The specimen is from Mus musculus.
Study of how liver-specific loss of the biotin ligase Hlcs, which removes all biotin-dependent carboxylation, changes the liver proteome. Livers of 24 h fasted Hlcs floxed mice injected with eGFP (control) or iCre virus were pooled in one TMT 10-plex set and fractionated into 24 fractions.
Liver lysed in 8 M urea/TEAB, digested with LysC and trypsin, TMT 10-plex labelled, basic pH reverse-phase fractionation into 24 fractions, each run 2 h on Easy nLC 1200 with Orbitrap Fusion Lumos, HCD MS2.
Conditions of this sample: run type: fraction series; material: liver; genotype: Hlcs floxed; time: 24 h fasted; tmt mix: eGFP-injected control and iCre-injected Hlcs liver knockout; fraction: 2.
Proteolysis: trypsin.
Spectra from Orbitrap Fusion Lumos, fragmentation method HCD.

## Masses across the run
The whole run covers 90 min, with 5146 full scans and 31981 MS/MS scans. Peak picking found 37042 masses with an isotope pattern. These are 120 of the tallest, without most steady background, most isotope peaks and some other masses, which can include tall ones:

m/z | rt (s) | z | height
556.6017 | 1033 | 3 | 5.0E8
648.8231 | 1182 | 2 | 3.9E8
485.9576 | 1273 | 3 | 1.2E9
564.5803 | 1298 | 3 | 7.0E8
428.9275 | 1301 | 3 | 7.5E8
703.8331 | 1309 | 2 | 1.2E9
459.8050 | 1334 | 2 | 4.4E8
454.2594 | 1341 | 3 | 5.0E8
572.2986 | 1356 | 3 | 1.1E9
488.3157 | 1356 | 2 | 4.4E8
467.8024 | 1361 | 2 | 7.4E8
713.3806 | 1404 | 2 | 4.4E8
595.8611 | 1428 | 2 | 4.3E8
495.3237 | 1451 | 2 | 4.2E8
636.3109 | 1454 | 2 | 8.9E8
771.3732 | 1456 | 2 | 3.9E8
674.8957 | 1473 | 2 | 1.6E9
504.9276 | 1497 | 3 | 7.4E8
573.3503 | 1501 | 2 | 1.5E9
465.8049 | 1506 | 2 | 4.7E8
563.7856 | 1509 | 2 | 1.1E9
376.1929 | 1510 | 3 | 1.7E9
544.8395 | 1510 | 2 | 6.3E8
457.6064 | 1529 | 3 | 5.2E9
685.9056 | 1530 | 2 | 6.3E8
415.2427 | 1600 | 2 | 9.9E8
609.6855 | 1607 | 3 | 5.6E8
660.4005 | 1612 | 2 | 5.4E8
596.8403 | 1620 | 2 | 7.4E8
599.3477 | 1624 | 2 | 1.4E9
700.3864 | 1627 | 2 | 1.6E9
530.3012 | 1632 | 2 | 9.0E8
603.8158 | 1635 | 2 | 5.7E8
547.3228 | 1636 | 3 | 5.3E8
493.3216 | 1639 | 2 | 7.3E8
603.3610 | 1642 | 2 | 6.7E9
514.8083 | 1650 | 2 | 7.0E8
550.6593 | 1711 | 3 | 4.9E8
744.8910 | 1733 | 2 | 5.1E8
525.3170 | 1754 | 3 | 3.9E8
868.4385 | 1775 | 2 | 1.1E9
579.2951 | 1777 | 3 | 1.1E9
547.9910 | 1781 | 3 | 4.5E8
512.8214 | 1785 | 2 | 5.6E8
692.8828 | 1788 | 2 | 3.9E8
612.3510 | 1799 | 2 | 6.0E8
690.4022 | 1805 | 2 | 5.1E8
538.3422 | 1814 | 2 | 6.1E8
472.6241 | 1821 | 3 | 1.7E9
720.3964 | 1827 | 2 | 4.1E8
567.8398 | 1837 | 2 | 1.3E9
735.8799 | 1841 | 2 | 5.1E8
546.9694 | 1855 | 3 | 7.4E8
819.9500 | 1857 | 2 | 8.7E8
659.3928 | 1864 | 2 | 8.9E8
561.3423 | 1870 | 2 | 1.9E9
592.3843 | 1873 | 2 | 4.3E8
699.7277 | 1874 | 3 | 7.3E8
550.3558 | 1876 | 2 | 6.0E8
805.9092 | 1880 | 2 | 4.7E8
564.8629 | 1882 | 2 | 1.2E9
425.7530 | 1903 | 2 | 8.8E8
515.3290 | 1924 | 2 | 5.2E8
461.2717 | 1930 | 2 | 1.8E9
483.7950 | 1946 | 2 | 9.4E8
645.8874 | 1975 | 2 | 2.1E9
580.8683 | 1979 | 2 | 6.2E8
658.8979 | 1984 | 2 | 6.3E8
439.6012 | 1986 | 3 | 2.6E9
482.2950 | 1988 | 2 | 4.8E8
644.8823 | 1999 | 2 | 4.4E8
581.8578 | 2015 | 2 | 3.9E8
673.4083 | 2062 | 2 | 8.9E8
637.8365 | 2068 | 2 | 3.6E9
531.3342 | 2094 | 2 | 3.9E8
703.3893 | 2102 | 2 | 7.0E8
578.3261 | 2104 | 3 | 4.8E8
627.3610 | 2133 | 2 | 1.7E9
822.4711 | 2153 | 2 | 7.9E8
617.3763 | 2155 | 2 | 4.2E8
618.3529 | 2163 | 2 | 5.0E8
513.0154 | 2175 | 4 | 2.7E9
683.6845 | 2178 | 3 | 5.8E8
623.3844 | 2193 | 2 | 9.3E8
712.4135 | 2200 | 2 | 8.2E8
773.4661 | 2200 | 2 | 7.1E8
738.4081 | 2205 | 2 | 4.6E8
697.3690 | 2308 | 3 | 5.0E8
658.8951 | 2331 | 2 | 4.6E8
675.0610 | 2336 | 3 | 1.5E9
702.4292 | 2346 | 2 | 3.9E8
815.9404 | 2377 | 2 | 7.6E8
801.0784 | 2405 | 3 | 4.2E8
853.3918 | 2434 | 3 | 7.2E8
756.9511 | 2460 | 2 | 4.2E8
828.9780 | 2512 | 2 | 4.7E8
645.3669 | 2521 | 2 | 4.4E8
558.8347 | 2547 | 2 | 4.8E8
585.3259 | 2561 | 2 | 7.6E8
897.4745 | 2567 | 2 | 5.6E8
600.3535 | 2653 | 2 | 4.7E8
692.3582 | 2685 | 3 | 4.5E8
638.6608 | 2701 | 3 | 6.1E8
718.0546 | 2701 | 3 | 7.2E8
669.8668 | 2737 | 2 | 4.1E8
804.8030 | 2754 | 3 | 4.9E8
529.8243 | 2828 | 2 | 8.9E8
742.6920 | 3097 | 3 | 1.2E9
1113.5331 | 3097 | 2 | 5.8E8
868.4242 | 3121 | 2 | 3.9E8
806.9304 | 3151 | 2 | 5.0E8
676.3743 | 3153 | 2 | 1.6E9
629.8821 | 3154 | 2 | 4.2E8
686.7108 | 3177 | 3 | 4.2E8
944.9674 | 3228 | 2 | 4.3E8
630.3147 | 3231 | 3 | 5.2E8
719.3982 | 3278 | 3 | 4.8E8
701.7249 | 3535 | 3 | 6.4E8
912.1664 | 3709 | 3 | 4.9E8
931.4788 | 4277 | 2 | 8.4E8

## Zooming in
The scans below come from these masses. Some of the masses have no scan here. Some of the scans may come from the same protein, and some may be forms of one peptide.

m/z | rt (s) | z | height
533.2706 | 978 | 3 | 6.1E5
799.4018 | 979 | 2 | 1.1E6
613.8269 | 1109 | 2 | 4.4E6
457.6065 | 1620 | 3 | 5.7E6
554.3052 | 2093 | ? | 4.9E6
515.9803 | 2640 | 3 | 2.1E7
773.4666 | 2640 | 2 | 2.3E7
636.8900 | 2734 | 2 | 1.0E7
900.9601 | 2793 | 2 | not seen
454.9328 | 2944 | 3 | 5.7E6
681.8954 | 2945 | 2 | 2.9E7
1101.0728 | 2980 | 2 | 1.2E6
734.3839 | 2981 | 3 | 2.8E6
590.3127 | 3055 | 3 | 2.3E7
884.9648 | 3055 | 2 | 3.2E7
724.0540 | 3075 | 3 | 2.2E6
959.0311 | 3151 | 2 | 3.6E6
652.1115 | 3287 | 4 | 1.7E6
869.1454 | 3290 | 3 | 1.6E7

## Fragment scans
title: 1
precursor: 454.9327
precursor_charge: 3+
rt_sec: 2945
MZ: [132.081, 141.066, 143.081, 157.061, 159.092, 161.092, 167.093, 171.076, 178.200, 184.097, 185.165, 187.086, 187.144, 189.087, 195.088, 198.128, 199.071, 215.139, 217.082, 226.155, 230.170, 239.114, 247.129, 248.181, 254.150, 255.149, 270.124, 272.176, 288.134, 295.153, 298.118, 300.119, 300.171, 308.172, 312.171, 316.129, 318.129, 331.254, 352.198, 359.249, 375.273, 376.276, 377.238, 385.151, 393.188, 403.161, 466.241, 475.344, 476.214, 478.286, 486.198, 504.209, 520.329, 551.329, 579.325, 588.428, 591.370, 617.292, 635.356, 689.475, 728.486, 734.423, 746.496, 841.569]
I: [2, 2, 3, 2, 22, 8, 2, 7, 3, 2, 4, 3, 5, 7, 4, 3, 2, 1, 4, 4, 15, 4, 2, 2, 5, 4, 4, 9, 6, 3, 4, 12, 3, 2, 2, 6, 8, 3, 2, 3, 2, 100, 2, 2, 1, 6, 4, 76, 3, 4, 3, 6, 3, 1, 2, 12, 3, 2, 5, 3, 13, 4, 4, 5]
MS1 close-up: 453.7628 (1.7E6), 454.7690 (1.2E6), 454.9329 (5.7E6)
Call: TSEWIGTLVK[+229.1629]
Estimated probability: 99%
From: NADPH-dependent 3-keto-steroid reductase Hsd3b5 (Hsd3b5, Q61694)
Peaks accounted for:
376.28,y1
475.34,y2
588.43,y3
689.48,y4
746.50,y5
189.09,b2
318.13,b3
504.21,b4
617.29,b5
359.25,y1-NH3
728.49,y5-H2O
841.57,y6-H2O
171.08,b2-H2O
300.12,b3-H2O
486.20,b4-H2O
161.09,a2
476.21,a4
187.14,TL-CO internal
199.07,SE-H2O internal
215.14,TL internal
217.08,SE internal
272.18,WI-CO internal
288.13,EW-CO internal
298.12,EW-H2O internal
300.17,WI internal
316.13,EW internal
385.15,SEW-H2O internal
403.16,SEW internal
159.09,immonium W
230.17,tag ion

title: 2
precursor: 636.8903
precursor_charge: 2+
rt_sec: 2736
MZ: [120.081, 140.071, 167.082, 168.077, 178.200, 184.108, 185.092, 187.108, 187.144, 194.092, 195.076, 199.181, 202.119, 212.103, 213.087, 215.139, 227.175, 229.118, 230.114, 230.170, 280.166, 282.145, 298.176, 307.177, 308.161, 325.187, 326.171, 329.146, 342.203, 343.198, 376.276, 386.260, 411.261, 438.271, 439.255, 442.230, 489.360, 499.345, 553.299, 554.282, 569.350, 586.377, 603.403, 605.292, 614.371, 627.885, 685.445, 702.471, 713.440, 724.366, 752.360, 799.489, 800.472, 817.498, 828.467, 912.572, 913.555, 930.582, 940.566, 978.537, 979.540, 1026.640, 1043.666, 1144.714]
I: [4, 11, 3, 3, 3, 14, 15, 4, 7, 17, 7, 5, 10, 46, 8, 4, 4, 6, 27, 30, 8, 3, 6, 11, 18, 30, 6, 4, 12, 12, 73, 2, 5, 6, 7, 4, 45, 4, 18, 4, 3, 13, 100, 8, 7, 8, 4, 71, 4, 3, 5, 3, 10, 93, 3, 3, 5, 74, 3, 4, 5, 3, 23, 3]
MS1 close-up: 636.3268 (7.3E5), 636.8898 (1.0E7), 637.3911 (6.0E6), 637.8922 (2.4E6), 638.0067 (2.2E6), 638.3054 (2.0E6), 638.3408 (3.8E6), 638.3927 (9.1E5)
Call: QTILDVNLK[+229.1629]
Estimated probability: 99%
From: NADPH-dependent 3-keto-steroid reductase Hsd3b5 (Hsd3b5, Q61694) (or a close relative)
Peaks accounted for:
376.28,y1
489.36,y2
603.40,y3
702.47,y4
817.50,y5
930.58,y6
1043.67,y7
1144.71,y8
230.11,b2
343.20,b3
586.38,y3-NH3
685.45,y4-NH3
799.49,y5-H2O
800.47,y5-NH3
912.57,y6-H2O
913.56,y6-NH3
1026.64,y7-NH3
212.10,b2-H2O
213.09,b2-NH3
325.19,b3-H2O
326.17,b3-NH3
438.27,b4-H2O
439.26,b4-NH3
553.30,b5-H2O
554.28,b5-NH3
202.12,a2
627.89,precursor-H2O(2+)
187.14,TI-CO internal
199.18,IL-CO internal
215.14,TI internal
227.18,IL internal
229.12,LD internal
329.15,DVN internal
342.20,ILD internal
442.23,LDVN internal
230.17,tag ion

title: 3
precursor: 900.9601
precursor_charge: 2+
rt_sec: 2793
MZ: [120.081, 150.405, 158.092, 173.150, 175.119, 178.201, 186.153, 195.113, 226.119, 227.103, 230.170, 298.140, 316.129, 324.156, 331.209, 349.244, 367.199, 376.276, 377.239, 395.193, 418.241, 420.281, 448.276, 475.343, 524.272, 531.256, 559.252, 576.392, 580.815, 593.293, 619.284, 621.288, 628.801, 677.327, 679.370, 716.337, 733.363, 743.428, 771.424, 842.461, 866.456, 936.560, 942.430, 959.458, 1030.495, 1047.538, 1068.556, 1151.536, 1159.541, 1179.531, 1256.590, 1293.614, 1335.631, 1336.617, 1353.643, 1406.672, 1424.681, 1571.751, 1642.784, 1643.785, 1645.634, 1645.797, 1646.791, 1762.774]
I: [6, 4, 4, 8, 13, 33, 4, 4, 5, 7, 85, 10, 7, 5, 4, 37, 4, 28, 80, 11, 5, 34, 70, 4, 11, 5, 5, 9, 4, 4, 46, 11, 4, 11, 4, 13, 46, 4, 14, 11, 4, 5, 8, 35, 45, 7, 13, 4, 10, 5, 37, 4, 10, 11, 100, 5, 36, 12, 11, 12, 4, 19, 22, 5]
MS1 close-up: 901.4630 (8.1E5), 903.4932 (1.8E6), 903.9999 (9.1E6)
Call: [+229.1629]-FAPPEAPEPW[+31.9898]SGVR
Estimated probability: 90%
From: Acylcarnitine hydrolase (Ces2c, Q91WG0) (or a close relative)
Peaks accounted for:
175.12,y1
331.21,y3
418.24,y4
733.36,y6
959.46,y8
1030.50,y9
1159.54,y10
1256.59,y11
628.80,y11(2+)
1353.64,y12
677.33,y12(2+)
1424.68,y13
377.24,b1
448.28,b2
771.42,b5
842.46,b6
1068.56,b8
158.09,y1-NH3
619.28,y5-NH3
716.34,y6-NH3
942.43,y8-NH3
1335.63,y12-H2O
1336.62,y12-NH3
1406.67,y13-H2O
349.24,a1
420.28,a2
743.43,a5
195.11,PP internal
227.10,PE internal
298.14,PEA internal
316.13,PW[+31.9898] internal
324.16,PPE internal
395.19,APPE internal
559.25,PW[+31.9898]SGV internal
621.29,PPEAPE internal
120.08,immonium F
230.17,tag ion

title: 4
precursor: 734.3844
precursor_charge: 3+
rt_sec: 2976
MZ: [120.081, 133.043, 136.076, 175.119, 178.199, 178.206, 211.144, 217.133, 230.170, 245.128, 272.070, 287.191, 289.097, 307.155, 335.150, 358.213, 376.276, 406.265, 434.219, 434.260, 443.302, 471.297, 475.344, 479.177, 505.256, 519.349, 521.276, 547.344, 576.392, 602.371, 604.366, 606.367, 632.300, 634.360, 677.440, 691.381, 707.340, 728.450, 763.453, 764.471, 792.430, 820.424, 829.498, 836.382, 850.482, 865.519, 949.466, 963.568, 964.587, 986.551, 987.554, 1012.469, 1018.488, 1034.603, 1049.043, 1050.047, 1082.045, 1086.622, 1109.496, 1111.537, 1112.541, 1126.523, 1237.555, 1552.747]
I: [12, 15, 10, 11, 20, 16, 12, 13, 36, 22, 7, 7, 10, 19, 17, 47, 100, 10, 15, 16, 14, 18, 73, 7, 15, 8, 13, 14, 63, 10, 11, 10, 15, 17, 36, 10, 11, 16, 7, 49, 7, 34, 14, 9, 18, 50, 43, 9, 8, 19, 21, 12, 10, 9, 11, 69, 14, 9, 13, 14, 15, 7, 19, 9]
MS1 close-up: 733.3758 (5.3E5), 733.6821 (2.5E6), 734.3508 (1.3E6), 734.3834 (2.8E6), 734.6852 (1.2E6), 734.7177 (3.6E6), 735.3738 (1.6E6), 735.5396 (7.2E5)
Call: LPFIYGEEC[+57.0215]QVTSTTVK[+229.1629]
Estimated probability: 99%
From: NADPH-dependent 3-keto-steroid reductase Hsd3b5 (Hsd3b5, Q61694)
Peaks accounted for:
376.28,y1
475.34,y2
576.39,y3
677.44,y4
764.47,y5
865.52,y6
964.59,y7
211.14,b2
358.21,b3
471.30,b4
634.36,b5
691.38,b6
820.42,b7
949.47,b8
1109.50,b9
1237.56,b10
443.30,a4
606.37,a5
792.43,a7
217.13,PF-CO internal
245.13,PF internal
289.10,C[+57.0215]Q internal
479.18,YGEE internal
521.28,PFIY internal
707.34,PFIYGE internal
120.08,immonium F
133.04,immonium C(cam)
136.08,immonium Y
230.17,tag ion

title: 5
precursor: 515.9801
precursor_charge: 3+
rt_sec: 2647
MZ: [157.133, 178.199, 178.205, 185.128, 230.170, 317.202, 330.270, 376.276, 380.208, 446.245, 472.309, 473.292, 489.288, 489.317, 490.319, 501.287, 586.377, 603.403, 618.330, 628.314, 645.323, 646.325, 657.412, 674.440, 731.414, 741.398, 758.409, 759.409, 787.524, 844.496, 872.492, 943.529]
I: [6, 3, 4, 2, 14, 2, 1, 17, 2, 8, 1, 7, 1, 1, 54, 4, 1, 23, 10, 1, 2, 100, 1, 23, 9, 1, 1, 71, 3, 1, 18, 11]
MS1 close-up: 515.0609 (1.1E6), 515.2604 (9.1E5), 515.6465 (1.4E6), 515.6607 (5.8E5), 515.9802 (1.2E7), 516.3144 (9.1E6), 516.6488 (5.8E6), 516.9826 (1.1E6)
Call: [+229.1629]-SEAEILAINK[+229.1629]
Estimated probability: 99%
From: Acylcarnitine hydrolase (Ces2c, Q91WG0)
Peaks accounted for:
376.28,y1
490.32,y2
603.40,y3
674.44,y4
787.52,y5
317.20,b1
446.25,b2
646.33,b4
759.41,b5
872.49,b6
943.53,b7
472.31,y2-H2O
473.29,y2-NH3
586.38,y3-NH3
657.41,y4-NH3
628.31,b4-H2O
741.40,b5-H2O
489.29,a3
618.33,a4
731.41,a5
844.50,a6
157.13,LA-CO internal
185.13,LA internal
230.17,tag ion

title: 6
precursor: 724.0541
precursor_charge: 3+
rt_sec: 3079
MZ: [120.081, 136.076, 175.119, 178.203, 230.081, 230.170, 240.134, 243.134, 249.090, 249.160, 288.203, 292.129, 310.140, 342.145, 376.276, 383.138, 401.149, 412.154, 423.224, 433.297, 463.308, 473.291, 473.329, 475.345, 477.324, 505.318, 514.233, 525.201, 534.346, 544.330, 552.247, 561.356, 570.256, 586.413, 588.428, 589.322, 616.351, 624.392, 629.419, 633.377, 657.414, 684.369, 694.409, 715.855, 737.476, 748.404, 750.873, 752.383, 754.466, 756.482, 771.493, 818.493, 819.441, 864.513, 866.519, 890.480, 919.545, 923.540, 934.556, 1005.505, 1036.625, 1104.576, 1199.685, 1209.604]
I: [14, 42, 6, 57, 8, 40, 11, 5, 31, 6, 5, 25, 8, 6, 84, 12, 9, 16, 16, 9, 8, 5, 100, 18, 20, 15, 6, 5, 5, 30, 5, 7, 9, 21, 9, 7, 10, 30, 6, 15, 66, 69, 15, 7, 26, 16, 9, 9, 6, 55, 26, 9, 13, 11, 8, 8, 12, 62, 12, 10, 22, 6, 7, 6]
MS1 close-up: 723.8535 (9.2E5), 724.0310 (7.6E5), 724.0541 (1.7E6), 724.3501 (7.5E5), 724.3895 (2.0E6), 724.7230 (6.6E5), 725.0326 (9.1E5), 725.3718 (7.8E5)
Call: [+229.1629]-GVSAIVYM[+15.9949]VDAADQEK[+229.1629]
Estimated probability: 99%
From: ADP-ribosylation factor-like protein 8A (Arl8a, Q8VEH3)
Peaks accounted for:
376.28,y1
505.32,y2
633.38,y3
748.40,y4
819.44,y5
890.48,y6
1005.51,y7
1104.58,y8
473.29,b3
544.33,b4
657.41,b5
756.48,b6
919.55,b7
616.35,y3-NH3
629.42,a5
525.20,YM[+15.9949]VD internal
136.08,immonium Y
230.17,tag ion

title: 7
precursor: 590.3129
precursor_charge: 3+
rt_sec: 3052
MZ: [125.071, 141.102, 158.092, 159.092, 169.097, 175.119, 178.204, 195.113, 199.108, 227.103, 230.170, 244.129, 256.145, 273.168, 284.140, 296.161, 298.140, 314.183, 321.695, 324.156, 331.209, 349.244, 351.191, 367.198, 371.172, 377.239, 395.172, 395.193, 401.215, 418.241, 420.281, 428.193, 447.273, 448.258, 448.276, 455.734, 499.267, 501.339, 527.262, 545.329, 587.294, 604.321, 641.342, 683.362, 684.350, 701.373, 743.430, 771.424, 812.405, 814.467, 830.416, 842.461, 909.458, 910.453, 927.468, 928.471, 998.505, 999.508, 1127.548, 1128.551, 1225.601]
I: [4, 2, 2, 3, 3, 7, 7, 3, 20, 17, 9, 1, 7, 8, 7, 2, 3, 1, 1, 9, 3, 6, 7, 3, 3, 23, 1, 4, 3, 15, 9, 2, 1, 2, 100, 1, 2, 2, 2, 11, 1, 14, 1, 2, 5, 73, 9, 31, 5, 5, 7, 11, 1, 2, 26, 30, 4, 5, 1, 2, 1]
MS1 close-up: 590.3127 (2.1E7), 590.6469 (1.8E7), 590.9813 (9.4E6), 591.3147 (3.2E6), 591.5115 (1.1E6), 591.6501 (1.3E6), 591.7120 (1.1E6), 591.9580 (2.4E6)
Relative to scan 3, the neutral mass is about 31.99 Da lighter. Recurring here: scan 3's b1, b2, b5, b6, y1, y3 and y4. Shifted by that mass: scan 3's y6 to 701.37, y8 to 927.47, y9 to 998.51, y10 to 1127.55.
Call: [+229.1629]-FAPPEAPEPWSGVR
Estimated probability: 99%
From: Acylcarnitine hydrolase (Ces2c, Q91WG0) (or a close relative)
Peaks accounted for:
175.12,y1
331.21,y3
418.24,y4
604.32,y5
701.37,y6
351.19,y6(2+)
830.42,y7
927.47,y8
998.51,y9
1127.55,y10
377.24,b1
448.28,b2
545.33,b3
771.42,b5
842.46,b6
158.09,y1-NH3
314.18,y3-NH3
401.22,y4-NH3
587.29,y5-NH3
683.36,y6-H2O
684.35,y6-NH3
812.41,y7-H2O
909.46,y8-H2O
349.24,a1
420.28,a2
743.43,a5
814.47,a6
141.10,AP-CO internal
169.10,AP internal
195.11,PP internal
199.11,PE-CO internal
227.10,PE internal
244.13,SGV internal
256.15,PW-CO internal
284.14,PW internal
298.14,PEA internal
324.16,PPE internal
371.17,PWS internal
395.19,APPE internal
428.19,PWSG internal
527.26,PWSGV internal
159.09,immonium W
230.17,tag ion
928.47,y8+i

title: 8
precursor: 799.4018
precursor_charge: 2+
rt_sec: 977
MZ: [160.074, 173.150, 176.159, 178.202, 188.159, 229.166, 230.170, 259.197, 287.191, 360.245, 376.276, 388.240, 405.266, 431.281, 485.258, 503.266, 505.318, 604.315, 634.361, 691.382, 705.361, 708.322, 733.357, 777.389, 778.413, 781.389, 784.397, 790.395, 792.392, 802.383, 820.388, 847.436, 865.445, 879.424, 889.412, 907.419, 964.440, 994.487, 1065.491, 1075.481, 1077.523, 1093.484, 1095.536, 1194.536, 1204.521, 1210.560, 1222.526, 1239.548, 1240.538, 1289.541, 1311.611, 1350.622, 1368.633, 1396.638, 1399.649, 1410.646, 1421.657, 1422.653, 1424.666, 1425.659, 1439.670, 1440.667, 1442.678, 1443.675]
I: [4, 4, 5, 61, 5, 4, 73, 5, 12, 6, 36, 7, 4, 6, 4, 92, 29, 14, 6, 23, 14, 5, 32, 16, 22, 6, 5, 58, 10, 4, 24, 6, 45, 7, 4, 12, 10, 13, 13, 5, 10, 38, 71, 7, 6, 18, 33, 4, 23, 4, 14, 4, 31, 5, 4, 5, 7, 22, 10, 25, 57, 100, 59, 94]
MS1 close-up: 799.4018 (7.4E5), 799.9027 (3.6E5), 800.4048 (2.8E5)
Call: [+229.1629]-GTDTESSGEEK[+229.1629]
Estimated probability: 99%
From: DDB1- and CUL4-associated factor 8 (Dcaf8, Q8N7N5)
Peaks accounted for:
376.28,y1
505.32,y2
634.36,y3
691.38,y4
778.41,y5
865.45,y6
994.49,y7
1095.54,y8
1210.56,y9
1311.61,y10
287.19,b1
388.24,b2
503.27,b3
604.32,b4
733.36,b5
820.39,b6
907.42,b7
964.44,b8
1093.48,b9
1222.53,b10
847.44,y6-H2O
1077.52,y8-H2O
485.26,b3-H2O
802.38,b6-H2O
889.41,b7-H2O
1075.48,b9-H2O
1204.52,b10-H2O
259.20,a1
360.25,a2
705.36,a5
792.39,a6
879.42,a7
1065.49,a9
1194.54,a10
790.40,precursor-H2O(2+)
230.17,tag ion

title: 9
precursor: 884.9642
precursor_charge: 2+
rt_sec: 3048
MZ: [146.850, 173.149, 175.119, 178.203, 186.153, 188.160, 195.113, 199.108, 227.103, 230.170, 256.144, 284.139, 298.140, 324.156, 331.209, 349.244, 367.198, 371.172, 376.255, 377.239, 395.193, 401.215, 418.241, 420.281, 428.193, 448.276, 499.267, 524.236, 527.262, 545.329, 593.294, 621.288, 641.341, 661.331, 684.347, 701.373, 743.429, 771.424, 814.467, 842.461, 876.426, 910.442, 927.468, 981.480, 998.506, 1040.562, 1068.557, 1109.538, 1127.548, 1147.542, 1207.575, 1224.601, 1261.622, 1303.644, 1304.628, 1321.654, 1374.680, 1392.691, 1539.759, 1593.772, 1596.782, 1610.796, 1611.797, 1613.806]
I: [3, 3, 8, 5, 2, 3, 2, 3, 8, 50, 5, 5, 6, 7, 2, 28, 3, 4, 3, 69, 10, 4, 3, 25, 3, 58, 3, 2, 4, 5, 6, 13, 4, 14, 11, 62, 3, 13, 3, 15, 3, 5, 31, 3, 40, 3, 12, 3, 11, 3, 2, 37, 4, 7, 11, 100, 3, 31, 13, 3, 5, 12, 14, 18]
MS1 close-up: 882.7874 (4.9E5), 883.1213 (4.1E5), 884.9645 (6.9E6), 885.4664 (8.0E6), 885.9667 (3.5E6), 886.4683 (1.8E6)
The same neutral mass as scan 7, in a different charge state and at about the same time. Shared peaks include scan 7's b6, y1, y3, y4, y6, y8, y9 and y10.
Call: [+229.1629]-FAPPEAPEPWSGVR
Estimated probability: 99%
From: Acylcarnitine hydrolase (Ces2c, Q91WG0) (or a close relative)
Peaks accounted for:
175.12,y1
331.21,y3
418.24,y4
701.37,y6
927.47,y8
998.51,y9
1127.55,y10
1224.60,y11
1321.65,y12
661.33,y12(2+)
1392.69,y13
377.24,b1
448.28,b2
545.33,b3
771.42,b5
842.46,b6
1068.56,b8
401.22,y4-NH3
684.35,y6-NH3
910.44,y8-NH3
981.48,y9-NH3
1109.54,y10-H2O
1207.58,y11-NH3
1303.64,y12-H2O
1304.63,y12-NH3
1374.68,y13-H2O
349.24,a1
420.28,a2
743.43,a5
814.47,a6
1040.56,a8
195.11,PP internal
199.11,PE-CO internal
227.10,PE internal
256.14,PW-CO internal
284.14,PW internal
298.14,PEA internal
324.16,PPE internal
371.17,PWS internal
395.19,APPE internal
428.19,PWSG internal
524.24,PEAPE internal
527.26,PWSGV internal
621.29,PPEAPE internal
230.17,tag ion

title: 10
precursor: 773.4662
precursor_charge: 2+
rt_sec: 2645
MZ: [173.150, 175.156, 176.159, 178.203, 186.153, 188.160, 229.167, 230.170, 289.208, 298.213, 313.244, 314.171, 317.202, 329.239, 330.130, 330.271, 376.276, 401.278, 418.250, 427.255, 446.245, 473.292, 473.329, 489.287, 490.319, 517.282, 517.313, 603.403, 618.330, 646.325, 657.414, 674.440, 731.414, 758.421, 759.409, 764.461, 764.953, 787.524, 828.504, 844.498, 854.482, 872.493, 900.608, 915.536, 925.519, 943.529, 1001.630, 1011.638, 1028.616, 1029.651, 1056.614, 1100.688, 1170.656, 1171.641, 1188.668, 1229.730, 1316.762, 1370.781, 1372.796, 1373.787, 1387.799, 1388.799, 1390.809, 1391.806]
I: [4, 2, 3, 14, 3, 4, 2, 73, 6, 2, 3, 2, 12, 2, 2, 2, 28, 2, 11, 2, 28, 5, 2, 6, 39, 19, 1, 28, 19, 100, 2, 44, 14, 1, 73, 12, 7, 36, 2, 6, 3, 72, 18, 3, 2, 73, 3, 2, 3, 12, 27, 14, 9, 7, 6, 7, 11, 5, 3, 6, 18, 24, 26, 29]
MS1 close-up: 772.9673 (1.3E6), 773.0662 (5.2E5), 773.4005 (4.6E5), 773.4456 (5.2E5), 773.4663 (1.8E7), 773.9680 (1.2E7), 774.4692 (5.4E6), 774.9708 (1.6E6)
The same neutral mass as scan 5, in a different charge state and at about the same time. Recurring here: that scan's b5, b6, b7, y1, y2, y3, y4 and y5.
Call: [+229.1629]-SEAEILAINK[+229.1629]
Estimated probability: 99%
From: Acylcarnitine hydrolase (Ces2c, Q91WG0)
Peaks accounted for:
376.28,y1
490.32,y2
603.40,y3
674.44,y4
787.52,y5
900.61,y6
1029.65,y7
1100.69,y8
1229.73,y9
317.20,b1
446.25,b2
517.28,b3
646.33,b4
759.41,b5
872.49,b6
943.53,b7
1056.61,b8
1170.66,b9
473.29,y2-NH3
657.41,y4-NH3
1011.64,y7-H2O
854.48,b6-H2O
925.52,b7-H2O
289.21,a1
418.25,a2
489.29,a3
618.33,a4
731.41,a5
844.50,a6
915.54,a7
1028.62,a8
764.46,precursor-H2O(2+)
764.95,precursor-NH3(2+)
298.21,ILA internal
314.17,AEI internal
330.13,EAE internal
427.26,AEIL internal
230.17,tag ion

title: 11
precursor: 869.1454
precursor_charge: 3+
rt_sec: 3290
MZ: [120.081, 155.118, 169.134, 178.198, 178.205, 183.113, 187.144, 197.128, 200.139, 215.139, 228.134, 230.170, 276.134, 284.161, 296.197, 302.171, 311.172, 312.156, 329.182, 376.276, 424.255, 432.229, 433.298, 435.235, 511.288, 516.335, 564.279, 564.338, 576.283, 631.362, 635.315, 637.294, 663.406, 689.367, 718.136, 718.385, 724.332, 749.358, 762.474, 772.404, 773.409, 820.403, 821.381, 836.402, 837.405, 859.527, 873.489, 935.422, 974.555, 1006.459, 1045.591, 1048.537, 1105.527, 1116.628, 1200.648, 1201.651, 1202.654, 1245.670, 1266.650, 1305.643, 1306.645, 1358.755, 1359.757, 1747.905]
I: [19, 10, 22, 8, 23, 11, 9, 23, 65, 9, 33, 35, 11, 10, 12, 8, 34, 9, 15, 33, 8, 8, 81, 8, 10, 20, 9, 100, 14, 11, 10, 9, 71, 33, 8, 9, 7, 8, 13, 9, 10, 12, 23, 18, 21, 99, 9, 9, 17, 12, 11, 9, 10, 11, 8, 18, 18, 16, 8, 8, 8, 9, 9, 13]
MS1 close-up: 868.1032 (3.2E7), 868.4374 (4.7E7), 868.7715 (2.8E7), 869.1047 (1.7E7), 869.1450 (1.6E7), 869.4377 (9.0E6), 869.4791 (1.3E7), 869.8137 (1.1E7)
Call: NITLSLVANPSHLEAADPVVMGK[+229.1629]
Estimated probability: 99%
From: 2-oxoglutarate dehydrogenase complex component E1 (Ogdh, Q60597)
Peaks accounted for:
376.28,y1
433.30,y2
564.34,y3
663.41,y4
762.47,y5
859.53,y6
974.56,y7
1045.59,y8
1116.63,y9
1245.67,y10
1358.76,y11
228.13,b2
329.18,b3
311.17,b3-H2O
312.16,b3-NH3
424.26,b4-H2O
511.29,b5-H2O
772.40,b15-NH3(2+)
200.14,a2
169.13,PV-CO internal
187.14,IT-CO internal
197.13,PV internal
215.14,IT internal
284.16,TLS-H2O internal
296.20,PVV internal
302.17,TLS internal
435.24,PSHL internal
564.28,PSHLE internal
635.32,PSHLEA internal
230.17,tag ion
1359.76,y11+i

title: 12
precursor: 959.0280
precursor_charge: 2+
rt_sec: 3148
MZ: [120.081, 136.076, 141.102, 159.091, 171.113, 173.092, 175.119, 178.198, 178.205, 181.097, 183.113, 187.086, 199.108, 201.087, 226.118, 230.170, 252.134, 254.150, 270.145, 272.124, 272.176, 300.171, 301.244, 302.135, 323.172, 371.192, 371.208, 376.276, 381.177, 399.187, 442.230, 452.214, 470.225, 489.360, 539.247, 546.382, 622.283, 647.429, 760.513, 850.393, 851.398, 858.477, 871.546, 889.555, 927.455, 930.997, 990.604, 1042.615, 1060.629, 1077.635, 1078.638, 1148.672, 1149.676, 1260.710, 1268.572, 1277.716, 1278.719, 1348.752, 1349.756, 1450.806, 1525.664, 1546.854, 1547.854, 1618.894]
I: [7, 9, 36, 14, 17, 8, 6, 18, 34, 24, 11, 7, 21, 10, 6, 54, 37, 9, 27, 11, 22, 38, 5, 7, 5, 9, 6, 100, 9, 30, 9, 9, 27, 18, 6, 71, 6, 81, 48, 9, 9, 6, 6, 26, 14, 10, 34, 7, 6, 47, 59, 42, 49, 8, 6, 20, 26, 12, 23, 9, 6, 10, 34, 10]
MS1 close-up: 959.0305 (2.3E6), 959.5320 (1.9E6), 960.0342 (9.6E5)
Call: IWAPTAEASTELTGLK[+229.1629]
Estimated probability: 99%
From: DDB1- and CUL4-associated factor 8 (Dcaf8, Q8N7N5)
Peaks accounted for:
376.28,y1
489.36,y2
546.38,y3
647.43,y4
760.51,y5
889.56,y6
990.60,y7
1077.64,y8
1148.67,y9
1277.72,y10
1348.75,y11
1546.85,y13
300.17,b2
371.21,b3
927.46,b9
871.55,y6-H2O
272.18,a2
171.11,GL internal
173.09,TA internal
181.10,PT-H2O internal
199.11,PT internal
201.09,AE internal
252.13,APT-H2O internal
270.15,APT internal
272.12,AEA internal
302.14,TAE internal
399.19,PTAE internal
470.23,PTAEA internal
159.09,immonium W
230.17,tag ion
1078.64,y8+i
1149.68,y9+i
1278.72,y10+i

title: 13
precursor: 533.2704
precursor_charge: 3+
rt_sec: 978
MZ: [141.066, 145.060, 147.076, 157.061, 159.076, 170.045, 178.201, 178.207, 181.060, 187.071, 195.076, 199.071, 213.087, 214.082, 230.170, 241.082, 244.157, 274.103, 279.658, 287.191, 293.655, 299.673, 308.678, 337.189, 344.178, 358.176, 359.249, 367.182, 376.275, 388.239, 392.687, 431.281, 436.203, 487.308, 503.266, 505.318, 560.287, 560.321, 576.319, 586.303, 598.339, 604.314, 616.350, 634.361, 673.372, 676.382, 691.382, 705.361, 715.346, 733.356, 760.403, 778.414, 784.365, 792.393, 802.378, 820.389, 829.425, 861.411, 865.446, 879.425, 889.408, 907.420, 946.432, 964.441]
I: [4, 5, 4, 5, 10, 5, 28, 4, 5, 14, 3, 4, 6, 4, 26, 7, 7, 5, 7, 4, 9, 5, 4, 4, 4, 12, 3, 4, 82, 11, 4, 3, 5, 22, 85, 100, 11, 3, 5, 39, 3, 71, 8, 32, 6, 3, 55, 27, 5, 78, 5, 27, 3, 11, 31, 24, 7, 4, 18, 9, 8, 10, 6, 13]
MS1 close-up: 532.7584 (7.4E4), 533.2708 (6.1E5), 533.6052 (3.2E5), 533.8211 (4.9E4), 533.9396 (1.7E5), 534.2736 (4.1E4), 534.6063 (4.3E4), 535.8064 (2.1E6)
The same neutral mass as scan 8, at another charge and at about the same time. The peaks in common include scan 8's b7, b8, y1, y2, y3, y4, y5 and y6.
Call: [+229.1629]-GTDTESSGEEK[+229.1629]
Estimated probability: 99%
From: DDB1- and CUL4-associated factor 8 (Dcaf8, Q8N7N5)
Peaks accounted for:
376.28,y1
505.32,y2
634.36,y3
691.38,y4
778.41,y5
865.45,y6
287.19,b1
388.24,b2
503.27,b3
604.31,b4
733.36,b5
820.39,b6
907.42,b7
964.44,b8
359.25,y1-NH3
487.31,y2-H2O
244.16,y2-H2O(2+)
616.35,y3-H2O
308.68,y3-H2O(2+)
673.37,y4-H2O
337.19,y4-H2O(2+)
760.40,y5-H2O
586.30,b4-H2O
715.35,b5-H2O
802.38,b6-H2O
889.41,b7-H2O
946.43,b8-H2O
576.32,a4
705.36,a5
792.39,a6
879.43,a7
145.06,SG internal
159.08,GE-CO internal
187.07,GE internal
274.10,SGE internal
230.17,tag ion

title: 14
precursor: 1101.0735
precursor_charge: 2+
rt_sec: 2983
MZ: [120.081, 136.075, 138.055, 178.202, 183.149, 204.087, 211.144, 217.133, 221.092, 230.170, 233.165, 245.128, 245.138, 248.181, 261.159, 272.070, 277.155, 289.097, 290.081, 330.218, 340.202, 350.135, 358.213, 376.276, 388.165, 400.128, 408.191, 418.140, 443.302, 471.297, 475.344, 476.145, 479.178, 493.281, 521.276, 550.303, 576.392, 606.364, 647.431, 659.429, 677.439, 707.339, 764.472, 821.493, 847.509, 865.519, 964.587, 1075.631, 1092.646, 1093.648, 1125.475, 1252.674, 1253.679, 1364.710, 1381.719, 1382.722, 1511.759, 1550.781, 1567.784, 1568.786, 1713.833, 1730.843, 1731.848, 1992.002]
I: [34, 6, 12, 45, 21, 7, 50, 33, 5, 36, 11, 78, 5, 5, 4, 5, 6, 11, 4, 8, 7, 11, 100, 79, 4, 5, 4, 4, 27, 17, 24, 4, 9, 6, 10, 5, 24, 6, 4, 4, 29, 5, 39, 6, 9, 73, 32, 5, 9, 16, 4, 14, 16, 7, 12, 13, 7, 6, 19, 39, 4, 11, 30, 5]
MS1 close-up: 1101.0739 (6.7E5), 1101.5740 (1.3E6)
Same neutral mass as scan 4, at another charge and at about the same time. Recurring here: that scan's b4, y1, y2, y3, y4, y5, y6 and y7.
Call: LPFIYGEEC[+57.0215]QVTSTTVK[+229.1629]
Estimated probability: 99%
From: NADPH-dependent 3-keto-steroid reductase Hsd3b5 (Hsd3b5, Q61694)
Peaks accounted for:
376.28,y1
475.34,y2
576.39,y3
677.44,y4
764.47,y5
865.52,y6
964.59,y7
1092.65,y8
1252.67,y9
1381.72,y10
1567.78,y12
1730.84,y13
211.14,b2
358.21,b3
471.30,b4
659.43,y4-H2O
847.51,y6-H2O
1713.83,y13-NH3
340.20,b3-H2O
183.15,a2
330.22,a3
443.30,a4
217.13,PF-CO internal
221.09,YG internal
233.17,FI-CO internal
245.13,PF internal
261.16,FI internal
272.07,EC[+57.0215]-H2O internal
277.16,IY internal
289.10,C[+57.0215]Q internal
290.08,EC[+57.0215] internal
350.14,YGE internal
388.17,C[+57.0215]QV internal
400.13,EC[+57.0215]Q-H2O internal
418.14,EC[+57.0215]Q internal
476.15,GEEC[+57.0215] internal
479.18,YGEE internal
521.28,PFIY internal
707.34,PFIYGE internal
120.08,immonium F
136.08,immonium Y
230.17,tag ion
1253.68,y9+i
1382.72,y10+i

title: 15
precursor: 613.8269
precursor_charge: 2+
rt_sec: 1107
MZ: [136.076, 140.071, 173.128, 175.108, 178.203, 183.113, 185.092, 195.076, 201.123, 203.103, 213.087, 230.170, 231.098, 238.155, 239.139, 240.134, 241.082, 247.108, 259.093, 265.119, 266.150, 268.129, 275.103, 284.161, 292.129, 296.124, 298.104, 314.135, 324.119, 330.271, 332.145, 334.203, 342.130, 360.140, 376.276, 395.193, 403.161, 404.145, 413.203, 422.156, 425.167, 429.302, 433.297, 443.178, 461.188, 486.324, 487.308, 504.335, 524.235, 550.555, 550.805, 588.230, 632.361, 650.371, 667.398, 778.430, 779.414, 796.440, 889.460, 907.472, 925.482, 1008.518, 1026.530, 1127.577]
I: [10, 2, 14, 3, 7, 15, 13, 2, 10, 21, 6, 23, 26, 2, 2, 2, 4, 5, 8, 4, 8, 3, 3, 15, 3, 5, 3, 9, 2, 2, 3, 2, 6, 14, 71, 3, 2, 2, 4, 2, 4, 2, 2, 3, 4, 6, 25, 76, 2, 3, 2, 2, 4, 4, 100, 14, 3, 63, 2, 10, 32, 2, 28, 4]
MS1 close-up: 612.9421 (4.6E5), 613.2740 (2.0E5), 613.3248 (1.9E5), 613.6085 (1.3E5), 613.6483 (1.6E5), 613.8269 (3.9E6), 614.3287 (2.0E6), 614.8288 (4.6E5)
Call: VTTEEYQK[+229.1629]
Estimated probability: 99%
From: MICOS complex subunit Mic19 (Chchd3, Q9CRB9)
Peaks accounted for:
376.28,y1
504.34,y2
667.40,y3
796.44,y4
925.48,y5
1026.53,y6
1127.58,y7
201.12,b2
486.32,y2-H2O
487.31,y2-NH3
650.37,y3-NH3
778.43,y4-H2O
779.41,y4-NH3
907.47,y5-H2O
1008.52,y6-H2O
183.11,b2-H2O
284.16,b3-H2O
413.20,b4-H2O
173.13,a2
175.11,TT-CO internal
185.09,TT-H2O internal
203.10,TT internal
213.09,TE-H2O internal
231.10,TE internal
241.08,EE-H2O internal
259.09,EE internal
292.13,YQ internal
314.14,TTE-H2O internal
332.15,TTE internal
342.13,TEE-H2O internal
360.14,TEE internal
404.15,EEY-H2O internal
422.16,EEY internal
461.19,TTEE internal
136.08,immonium Y
230.17,tag ion

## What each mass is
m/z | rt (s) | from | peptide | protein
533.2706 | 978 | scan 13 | [+229.1629]-GTDTESSGEEK[+229.1629] | Dcaf8
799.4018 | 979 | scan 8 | [+229.1629]-GTDTESSGEEK[+229.1629] | Dcaf8
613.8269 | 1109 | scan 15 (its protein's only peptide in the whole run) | VTTEEYQK[+229.1629] | Chchd3 (rests on one peptide)
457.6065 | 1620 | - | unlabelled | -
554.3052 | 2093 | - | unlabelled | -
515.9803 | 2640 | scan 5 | [+229.1629]-SEAEILAINK[+229.1629] | Ces2c
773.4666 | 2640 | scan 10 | [+229.1629]-SEAEILAINK[+229.1629] | Ces2c
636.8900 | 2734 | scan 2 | QTILDVNLK[+229.1629] | Hsd3b5 (or a close relative)
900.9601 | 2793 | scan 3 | [+229.1629]-FAPPEAPEPW[+31.9898]SGVR | Ces2c (or a close relative)
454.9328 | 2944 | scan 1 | TSEWIGTLVK[+229.1629] | Hsd3b5
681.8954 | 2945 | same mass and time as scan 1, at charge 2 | TSEWIGTLVK[+229.1629] | Hsd3b5
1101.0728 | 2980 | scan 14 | LPFIYGEEC[+57.0215]QVTSTTVK[+229.1629] | Hsd3b5
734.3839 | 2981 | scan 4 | LPFIYGEEC[+57.0215]QVTSTTVK[+229.1629] | Hsd3b5
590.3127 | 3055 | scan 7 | [+229.1629]-FAPPEAPEPWSGVR | Ces2c (or a close relative)
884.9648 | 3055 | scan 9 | [+229.1629]-FAPPEAPEPWSGVR | Ces2c (or a close relative)
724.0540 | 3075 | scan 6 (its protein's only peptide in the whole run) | [+229.1629]-GVSAIVYM[+15.9949]VDAADQEK[+229.1629] | Arl8a (rests on one peptide)
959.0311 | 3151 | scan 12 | IWAPTAEASTELTGLK[+229.1629] | Dcaf8
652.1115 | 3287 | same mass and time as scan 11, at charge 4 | NITLSLVANPSHLEAADPVVMGK[+229.1629] | Ogdh
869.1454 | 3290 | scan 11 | NITLSLVANPSHLEAADPVVMGK[+229.1629] | Ogdh

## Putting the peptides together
- Scans 1, 2, 4 and 14: 3 peptides of NADPH-dependent 3-keto-steroid reductase Hsd3b5 (Hsd3b5, Q61694). These scans cover residues 95-103, 187-203 and 353-362 of its 373 residues. 1 of the peptides could also come from a close relative.
- Scans 3, 5, 7, 9 and 10: 2 peptides of Acylcarnitine hydrolase (Ces2c, Q91WG0). These scans cover residues 75-88 and 298-307 of its 561 residues. 1 of the peptides could also come from a close relative.
- Scans 8, 12 and 13: 2 peptides of DDB1- and CUL4-associated factor 8 (Dcaf8, Q8N7N5). These scans cover residues 67-77 and 498-513 of its 591 residues.